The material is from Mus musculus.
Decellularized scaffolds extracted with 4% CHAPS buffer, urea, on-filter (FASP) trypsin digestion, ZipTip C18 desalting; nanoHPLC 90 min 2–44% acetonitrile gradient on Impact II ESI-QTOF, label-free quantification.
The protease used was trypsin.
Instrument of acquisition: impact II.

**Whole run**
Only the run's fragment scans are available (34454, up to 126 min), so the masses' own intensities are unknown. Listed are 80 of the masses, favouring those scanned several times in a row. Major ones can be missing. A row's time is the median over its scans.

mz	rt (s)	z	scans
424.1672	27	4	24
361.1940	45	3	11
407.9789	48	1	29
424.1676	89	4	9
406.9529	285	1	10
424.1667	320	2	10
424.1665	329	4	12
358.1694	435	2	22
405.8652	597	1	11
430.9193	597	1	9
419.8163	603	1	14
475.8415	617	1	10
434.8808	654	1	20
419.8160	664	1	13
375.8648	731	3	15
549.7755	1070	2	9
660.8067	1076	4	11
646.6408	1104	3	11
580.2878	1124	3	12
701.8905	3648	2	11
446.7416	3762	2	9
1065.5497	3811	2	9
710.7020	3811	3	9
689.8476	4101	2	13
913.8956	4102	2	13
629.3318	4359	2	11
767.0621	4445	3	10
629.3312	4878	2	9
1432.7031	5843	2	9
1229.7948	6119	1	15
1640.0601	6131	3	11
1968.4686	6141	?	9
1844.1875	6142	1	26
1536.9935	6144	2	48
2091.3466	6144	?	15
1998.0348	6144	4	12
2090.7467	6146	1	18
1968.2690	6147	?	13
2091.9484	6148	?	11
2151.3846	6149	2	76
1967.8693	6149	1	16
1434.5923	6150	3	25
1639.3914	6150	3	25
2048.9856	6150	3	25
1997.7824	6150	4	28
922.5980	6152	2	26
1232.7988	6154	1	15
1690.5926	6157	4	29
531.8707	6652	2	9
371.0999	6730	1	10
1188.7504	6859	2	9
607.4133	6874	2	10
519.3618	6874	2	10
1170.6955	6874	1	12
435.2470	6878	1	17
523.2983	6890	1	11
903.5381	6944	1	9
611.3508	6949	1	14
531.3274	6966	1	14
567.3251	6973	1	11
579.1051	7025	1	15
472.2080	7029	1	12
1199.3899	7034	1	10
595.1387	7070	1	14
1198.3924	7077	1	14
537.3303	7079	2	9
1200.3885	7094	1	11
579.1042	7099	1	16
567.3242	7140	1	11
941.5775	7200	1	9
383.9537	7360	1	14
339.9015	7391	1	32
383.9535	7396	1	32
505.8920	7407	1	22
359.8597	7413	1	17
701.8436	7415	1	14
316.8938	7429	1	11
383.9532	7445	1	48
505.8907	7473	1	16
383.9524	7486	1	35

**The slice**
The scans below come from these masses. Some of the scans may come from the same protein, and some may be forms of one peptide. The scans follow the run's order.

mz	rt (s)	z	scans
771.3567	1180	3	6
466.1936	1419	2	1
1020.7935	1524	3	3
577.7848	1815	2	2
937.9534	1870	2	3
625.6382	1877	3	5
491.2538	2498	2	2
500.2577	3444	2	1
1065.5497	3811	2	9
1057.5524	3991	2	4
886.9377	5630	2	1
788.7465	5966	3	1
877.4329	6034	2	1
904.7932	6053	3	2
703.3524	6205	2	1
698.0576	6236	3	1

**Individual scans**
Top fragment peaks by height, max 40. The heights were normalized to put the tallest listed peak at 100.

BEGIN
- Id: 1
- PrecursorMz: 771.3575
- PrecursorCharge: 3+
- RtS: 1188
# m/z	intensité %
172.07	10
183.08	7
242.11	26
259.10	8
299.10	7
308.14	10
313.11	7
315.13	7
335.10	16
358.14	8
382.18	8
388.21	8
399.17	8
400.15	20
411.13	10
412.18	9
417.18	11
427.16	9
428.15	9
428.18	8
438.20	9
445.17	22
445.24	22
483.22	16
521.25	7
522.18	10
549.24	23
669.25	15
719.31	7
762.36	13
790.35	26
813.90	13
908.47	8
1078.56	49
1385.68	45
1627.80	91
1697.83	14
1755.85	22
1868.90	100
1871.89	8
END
ID: GENGSP(ox)GAP(ox)GAP(ox)GHP(ox)GPP(ox)GPVGPSGK [35%] or something else [65%]
Marked peaks: y(12) at 1078.56, y(15) at 1385.68, P(ox)GA internal at 242.11, P(ox)GAP(ox)GH internal at 549.24, y(5) at 445.24, b(5) at 445.17, P(ox)GAP(ox)GA internal at 483.22, b(8)-NH3 at 669.25, y(19) at 1697.83, y(18)^2+ at 813.90, P(ox)GH internal at 308.14, b(5)-NH3 at 428.15, b(5)-H2O at 427.16, P(ox)GAP(ox)G internal at 412.18, P(ox)GPP(ox)G internal at 438.20, NGS internal at 259.10, y(4) at 388.21, y(10) at 908.47

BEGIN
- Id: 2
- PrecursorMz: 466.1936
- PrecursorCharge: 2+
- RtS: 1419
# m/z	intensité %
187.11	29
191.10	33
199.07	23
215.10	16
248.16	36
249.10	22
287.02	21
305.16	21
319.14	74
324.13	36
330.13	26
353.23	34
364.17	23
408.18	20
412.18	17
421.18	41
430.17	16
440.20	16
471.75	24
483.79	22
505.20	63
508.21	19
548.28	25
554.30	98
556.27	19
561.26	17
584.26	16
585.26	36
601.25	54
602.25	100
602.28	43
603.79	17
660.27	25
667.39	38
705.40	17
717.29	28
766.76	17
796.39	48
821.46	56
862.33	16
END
ID: DVDPGEHY [95%]
Marked peaks: y(5) at 602.25, y(2) at 319.14, y(4) at 505.20, PGEH internal at 421.18, GEH internal at 324.13, a(2) at 187.11, y(6) at 717.29, b(3) at 330.13, y(3)-H2O at 430.17, y(5)-H2O at 584.26, b(2) at 215.10

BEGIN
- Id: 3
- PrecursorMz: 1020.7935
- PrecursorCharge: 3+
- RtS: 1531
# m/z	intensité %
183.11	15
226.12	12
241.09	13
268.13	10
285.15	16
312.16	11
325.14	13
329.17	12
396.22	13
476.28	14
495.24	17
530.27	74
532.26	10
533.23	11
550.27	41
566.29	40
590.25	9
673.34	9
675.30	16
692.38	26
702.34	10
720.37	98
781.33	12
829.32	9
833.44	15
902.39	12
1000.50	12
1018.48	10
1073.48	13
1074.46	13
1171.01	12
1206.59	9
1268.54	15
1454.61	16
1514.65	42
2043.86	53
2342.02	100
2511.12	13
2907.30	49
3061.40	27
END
ID: GPP(ox)GPQGLP(ox)GQP(ox)GTAGEP(ox)GRDGNP(ox)GSDGQP(ox)GR [35%] or something else [65%]
Marked peaks: b(8) at 720.37, y(5) at 530.27, y(15) at 1514.65, b(6) at 550.27, P(ox)GPQGL internal at 566.29, y(26) at 2511.12, b(11)-H2O at 1000.50, y(9) at 902.39, y(24)^2+ at 1171.01, b(6)-NH3 at 533.23, b(11) at 1018.48, b(3) at 268.13, b(6)-H2O at 532.26, b(7)-NH3 at 590.25

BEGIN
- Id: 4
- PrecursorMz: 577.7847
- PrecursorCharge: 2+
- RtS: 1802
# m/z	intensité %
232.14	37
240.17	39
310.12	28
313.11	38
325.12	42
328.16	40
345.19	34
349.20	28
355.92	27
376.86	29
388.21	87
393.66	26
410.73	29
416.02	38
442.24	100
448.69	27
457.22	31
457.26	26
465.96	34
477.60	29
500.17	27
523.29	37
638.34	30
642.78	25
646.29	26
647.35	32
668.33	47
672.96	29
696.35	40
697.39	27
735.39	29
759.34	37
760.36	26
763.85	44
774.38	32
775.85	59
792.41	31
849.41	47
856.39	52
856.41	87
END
ID: GLAGPP(ox)GM(ox)P(ox)GPR [65%] or GLAGPP(ox)GM(ox)PGP(ox)R [5%] or something else [30%]
Localization is not certain.
Marked peaks, taking the likeliest candidate: y(4) at 442.24, y(8) at 856.39, y(9)-CH4SO at 849.41, y(7) at 759.34, y(9)-NH3^2+ at 448.69, y(6) at 646.29

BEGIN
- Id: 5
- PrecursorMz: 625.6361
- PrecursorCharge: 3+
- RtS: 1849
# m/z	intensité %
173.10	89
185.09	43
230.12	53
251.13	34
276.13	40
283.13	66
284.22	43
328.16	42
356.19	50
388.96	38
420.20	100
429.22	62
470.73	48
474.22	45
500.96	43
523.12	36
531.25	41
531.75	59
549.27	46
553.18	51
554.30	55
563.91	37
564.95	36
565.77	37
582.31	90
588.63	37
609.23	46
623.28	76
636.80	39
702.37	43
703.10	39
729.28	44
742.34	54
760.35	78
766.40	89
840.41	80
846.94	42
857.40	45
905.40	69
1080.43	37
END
ID: GPP(ox)GPQGLP(ox)GQPGTAGEP(ox)GR [20%] or GP(ox)P(ox)GPQGLPGQPGTAGEP(ox)GR [10%] or GPP(ox)GP(ox)QGLPGQPGTAGEP(ox)GR [10%] or something else [60%]
Localization is not certain.
Marked peaks, taking the likeliest candidate: y(9)-H2O^2+ at 420.20, y(3)^2+ at 173.10, y(8) at 760.35, y(8)-H2O at 742.34, y(4) at 474.22, y(9) at 857.40, b(8)-H2O at 702.37, y(3)-NH3 at 328.16, y(5) at 531.25

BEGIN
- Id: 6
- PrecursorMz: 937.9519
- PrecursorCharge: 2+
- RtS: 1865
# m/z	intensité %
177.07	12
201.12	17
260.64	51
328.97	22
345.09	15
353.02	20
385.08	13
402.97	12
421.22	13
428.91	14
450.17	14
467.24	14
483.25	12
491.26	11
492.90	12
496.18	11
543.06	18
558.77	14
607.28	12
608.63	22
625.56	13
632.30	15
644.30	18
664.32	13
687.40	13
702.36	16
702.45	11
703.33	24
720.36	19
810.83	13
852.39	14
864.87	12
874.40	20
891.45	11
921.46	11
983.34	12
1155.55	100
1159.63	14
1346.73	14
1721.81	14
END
ID: unidentified

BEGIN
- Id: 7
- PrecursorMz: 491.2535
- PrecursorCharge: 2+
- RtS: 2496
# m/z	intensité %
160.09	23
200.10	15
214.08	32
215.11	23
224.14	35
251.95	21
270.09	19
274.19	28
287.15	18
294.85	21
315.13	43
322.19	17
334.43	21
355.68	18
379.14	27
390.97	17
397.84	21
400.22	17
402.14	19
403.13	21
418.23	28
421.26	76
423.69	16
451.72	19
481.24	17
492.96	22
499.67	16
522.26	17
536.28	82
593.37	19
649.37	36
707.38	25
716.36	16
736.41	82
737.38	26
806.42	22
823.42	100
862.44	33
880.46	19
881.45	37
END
ID: TGSSLDFVR [99%]
Marked peaks: y(7) at 823.42, y(6) at 736.41, y(4) at 536.28, y(3) at 421.26, b(4)-H2O at 315.13, y(5) at 649.37, y(8)-H2O at 862.44, y(2) at 274.19, y(8) at 880.46

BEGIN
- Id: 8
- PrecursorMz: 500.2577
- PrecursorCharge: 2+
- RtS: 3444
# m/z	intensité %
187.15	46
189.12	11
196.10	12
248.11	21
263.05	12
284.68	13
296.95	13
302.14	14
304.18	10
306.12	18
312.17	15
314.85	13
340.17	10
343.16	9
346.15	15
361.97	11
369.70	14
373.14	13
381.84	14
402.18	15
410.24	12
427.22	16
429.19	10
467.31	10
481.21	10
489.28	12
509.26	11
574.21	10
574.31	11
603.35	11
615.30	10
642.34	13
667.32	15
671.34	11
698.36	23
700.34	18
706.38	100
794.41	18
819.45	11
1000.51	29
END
ID: no reliable match

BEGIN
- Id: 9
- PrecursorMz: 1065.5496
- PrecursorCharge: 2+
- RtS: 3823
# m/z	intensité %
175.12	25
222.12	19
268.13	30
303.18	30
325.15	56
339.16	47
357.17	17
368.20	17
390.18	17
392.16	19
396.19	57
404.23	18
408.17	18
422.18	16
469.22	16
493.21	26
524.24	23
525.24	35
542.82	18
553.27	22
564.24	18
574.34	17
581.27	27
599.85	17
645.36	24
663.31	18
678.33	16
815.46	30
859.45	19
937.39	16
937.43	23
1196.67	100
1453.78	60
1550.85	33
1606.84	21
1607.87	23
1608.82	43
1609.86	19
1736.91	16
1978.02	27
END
ID: GPP(ox)GAQGPP(ox)GSP(ox)GPLGIAGLTGAR [30%] or something else [70%]
Marked peaks: b(5) at 396.19, b(4) at 325.15, PP(ox)GA internal at 339.16, y(9) at 815.46, y(3) at 303.18, b(3) at 268.13, b(7) at 581.27, y(1) at 175.12, y(7) at 645.36, b(6) at 524.24, a(7) at 553.27, y(18) at 1606.84, y(19)-NH3^2+ at 859.45, b(7)-NH3 at 564.24, y(4) at 404.23, b(8) at 678.33

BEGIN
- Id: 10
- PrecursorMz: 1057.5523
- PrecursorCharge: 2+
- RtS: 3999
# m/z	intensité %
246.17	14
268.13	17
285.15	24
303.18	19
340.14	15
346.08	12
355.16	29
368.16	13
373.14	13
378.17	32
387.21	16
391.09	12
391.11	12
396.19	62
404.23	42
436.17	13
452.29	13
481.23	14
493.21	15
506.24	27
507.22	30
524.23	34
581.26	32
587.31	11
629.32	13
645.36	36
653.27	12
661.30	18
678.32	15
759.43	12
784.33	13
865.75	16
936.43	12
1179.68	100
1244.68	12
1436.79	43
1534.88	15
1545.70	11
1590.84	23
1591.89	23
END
ID: GPP(ox)GAQGPP(ox)GSPGPLGIAGLTGAR [35%] or something else [65%]
Marked peaks: y(13) at 1179.68, b(5) at 396.19, y(16) at 1436.79, y(4) at 404.23, y(7) at 645.36, b(6) at 524.23, b(5)-H2O at 378.17, b(7) at 581.26, b(6)-NH3 at 507.22, PP(ox)GS internal at 355.16, b(6)-H2O at 506.24, y(18) at 1590.84, y(3) at 303.18, b(8)-NH3 at 661.30, b(3) at 268.13, y(4)-NH3 at 387.21, b(8) at 678.32, PLGIA internal at 452.29

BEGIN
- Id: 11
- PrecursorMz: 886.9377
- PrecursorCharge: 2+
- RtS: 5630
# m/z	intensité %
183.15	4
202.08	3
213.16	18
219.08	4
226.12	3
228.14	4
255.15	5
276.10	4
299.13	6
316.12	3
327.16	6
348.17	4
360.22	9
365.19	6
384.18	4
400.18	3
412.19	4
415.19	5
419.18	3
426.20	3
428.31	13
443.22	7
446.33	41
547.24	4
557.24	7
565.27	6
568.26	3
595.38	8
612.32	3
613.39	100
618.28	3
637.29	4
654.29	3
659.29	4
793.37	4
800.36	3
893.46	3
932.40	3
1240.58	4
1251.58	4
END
ID: QHVIYGPWNLPQTGY [45%] or something else [55%]
Marked peaks: y(5) at 565.27, b(3) at 365.19, y(5)-H2O at 547.24, b(3)-NH3 at 348.17

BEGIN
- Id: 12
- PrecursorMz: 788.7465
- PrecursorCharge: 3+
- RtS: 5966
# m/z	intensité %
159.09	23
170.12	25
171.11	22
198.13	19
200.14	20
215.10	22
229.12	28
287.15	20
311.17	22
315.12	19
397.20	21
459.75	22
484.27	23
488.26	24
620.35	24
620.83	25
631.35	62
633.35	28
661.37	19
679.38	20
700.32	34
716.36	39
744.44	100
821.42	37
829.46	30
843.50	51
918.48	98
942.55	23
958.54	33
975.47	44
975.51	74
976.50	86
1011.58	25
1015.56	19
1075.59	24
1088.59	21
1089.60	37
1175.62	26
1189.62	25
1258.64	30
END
ID: RDIVFLVDGSSSLGPSNFNAIR [99%]
Marked peaks: b(6) at 744.44, y(8) at 918.48, y(9) at 975.51, b(5) at 631.35, b(7) at 843.50, y(7) at 821.42, b(8) at 958.54, b(12)-H2O at 1258.64, DI internal at 229.12, y(11) at 1175.62, b(11) at 1189.62, y(5) at 620.35, y(9)^2+ at 488.26, y(8)^2+ at 459.75, VD internal at 215.10, LG internal at 171.11, y(10) at 1088.59, b(9) at 1015.56

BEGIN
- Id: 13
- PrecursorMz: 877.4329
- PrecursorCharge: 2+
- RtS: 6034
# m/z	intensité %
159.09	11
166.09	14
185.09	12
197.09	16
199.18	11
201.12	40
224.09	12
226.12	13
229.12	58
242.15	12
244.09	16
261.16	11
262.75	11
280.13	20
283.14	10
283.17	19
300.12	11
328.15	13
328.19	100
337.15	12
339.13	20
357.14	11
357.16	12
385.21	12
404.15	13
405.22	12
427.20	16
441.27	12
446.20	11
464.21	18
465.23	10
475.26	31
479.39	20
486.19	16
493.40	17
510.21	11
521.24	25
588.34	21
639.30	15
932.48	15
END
ID: DIVFLVDGSSSLGPSNF [99%]
Marked peaks: b(3) at 328.19, b(2) at 229.12, a(2) at 201.12, b(4) at 475.26, y(5) at 521.24, b(5) at 588.34, y(2) at 280.13, y(4) at 464.21, y(1) at 166.09, LVDG internal at 385.21, FL internal at 261.16, y(4)-H2O at 446.20

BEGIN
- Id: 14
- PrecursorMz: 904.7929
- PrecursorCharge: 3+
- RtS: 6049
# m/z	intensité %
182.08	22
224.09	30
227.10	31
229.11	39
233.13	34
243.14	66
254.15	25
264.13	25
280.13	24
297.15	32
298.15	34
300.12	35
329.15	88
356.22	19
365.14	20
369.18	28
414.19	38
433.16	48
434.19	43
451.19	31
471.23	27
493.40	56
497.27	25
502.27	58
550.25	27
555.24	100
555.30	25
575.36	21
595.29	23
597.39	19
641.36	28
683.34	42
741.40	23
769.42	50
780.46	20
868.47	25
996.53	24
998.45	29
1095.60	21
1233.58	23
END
ID: LEIGQDLVQVSVAQYADTVKPEFY [90%]
Marked peaks: y(4) at 555.24, y(2) at 329.15, b(2) at 243.14, b(7) at 769.42, y(5) at 683.34, b(8) at 868.47, b(9) at 996.53, y(1) at 182.08, b(10) at 1095.60, b(3) at 356.22

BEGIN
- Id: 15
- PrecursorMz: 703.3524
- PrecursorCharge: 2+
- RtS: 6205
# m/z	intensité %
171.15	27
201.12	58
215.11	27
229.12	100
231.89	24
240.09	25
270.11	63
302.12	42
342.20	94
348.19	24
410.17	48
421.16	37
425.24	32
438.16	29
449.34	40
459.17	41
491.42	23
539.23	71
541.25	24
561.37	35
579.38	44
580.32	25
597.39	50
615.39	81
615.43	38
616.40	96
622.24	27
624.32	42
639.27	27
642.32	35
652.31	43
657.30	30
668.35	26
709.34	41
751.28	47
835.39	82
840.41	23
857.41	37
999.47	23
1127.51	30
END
ID: DLLTQPGDWTLF [75%] or something else [25%]
Marked peaks: b(2) at 229.12, b(3) at 342.20, y(7) at 835.39, a(2) at 201.12, b(4)-H2O at 425.24, b(6) at 668.35, b(8) at 840.41

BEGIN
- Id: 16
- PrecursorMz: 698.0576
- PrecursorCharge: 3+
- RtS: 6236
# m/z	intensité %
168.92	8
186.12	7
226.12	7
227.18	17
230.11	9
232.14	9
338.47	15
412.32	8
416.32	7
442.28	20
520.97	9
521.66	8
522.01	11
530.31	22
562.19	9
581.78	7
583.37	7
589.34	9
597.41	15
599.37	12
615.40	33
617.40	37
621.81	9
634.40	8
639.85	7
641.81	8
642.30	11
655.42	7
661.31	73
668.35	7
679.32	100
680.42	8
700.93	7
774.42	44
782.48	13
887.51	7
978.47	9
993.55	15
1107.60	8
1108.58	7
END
ID: ILFLFDGSVNVLGQFPAVR [90%]
Marked peaks: y(7) at 774.42, y(4) at 442.28, b(2) at 227.18, y(5) at 589.34, b(5) at 634.40, y(8) at 887.51

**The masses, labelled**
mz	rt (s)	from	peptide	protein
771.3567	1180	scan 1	GENGSP(ox)GAP(ox)GAP(ox)GHP(ox)GPP(ox)GPVGPSGK (only a guess)	Col3a1, if the peptide is right
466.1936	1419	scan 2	DVDPGEHY	Arg1
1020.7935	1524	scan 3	GPP(ox)GPQGLP(ox)GQP(ox)GTAGEP(ox)GRDGNP(ox)GSDGQP(ox)GR (only a guess)	Col3a1, if the peptide is right
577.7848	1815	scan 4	GLAGPP(ox)GM(ox)P(ox)GPR (uncertain)	Col3a1, if the peptide is right
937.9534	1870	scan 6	unlabelled	-
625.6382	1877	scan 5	GPP(ox)GPQGLP(ox)GQPGTAGEP(ox)GR (only a guess)	Col3a1, if the peptide is right
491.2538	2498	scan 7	TGSSLDFVR	Col6a3
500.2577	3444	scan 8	unlabelled	-
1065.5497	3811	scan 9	GPP(ox)GAQGPP(ox)GSP(ox)GPLGIAGLTGAR (only a guess)	Col3a1, if the peptide is right
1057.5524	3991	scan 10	GPP(ox)GAQGPP(ox)GSPGPLGIAGLTGAR (only a guess)	Col3a1, if the peptide is right
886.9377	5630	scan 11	QHVIYGPWNLPQTGY (only a guess)	Ecm1, if the peptide is right
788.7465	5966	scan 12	RDIVFLVDGSSSLGPSNFNAIR	Col6a3
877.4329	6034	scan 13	DIVFLVDGSSSLGPSNF	Col6a3
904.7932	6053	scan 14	LEIGQDLVQVSVAQYADTVKPEFY	Col6a3
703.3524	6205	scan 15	DLLTQPGDWTLF (uncertain)	Postn, if the peptide is right
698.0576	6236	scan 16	ILFLFDGSVNVLGQFPAVR	Col6a3

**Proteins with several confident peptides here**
- Scans 7, 12, 13, 14 and 16: 5 peptides of Collagen alpha-3(VI) chain (Col6a3, E9PWQ3). These scans cover residues 443-464, 474-497, 524-532 and 837-855 of its 3284 residues.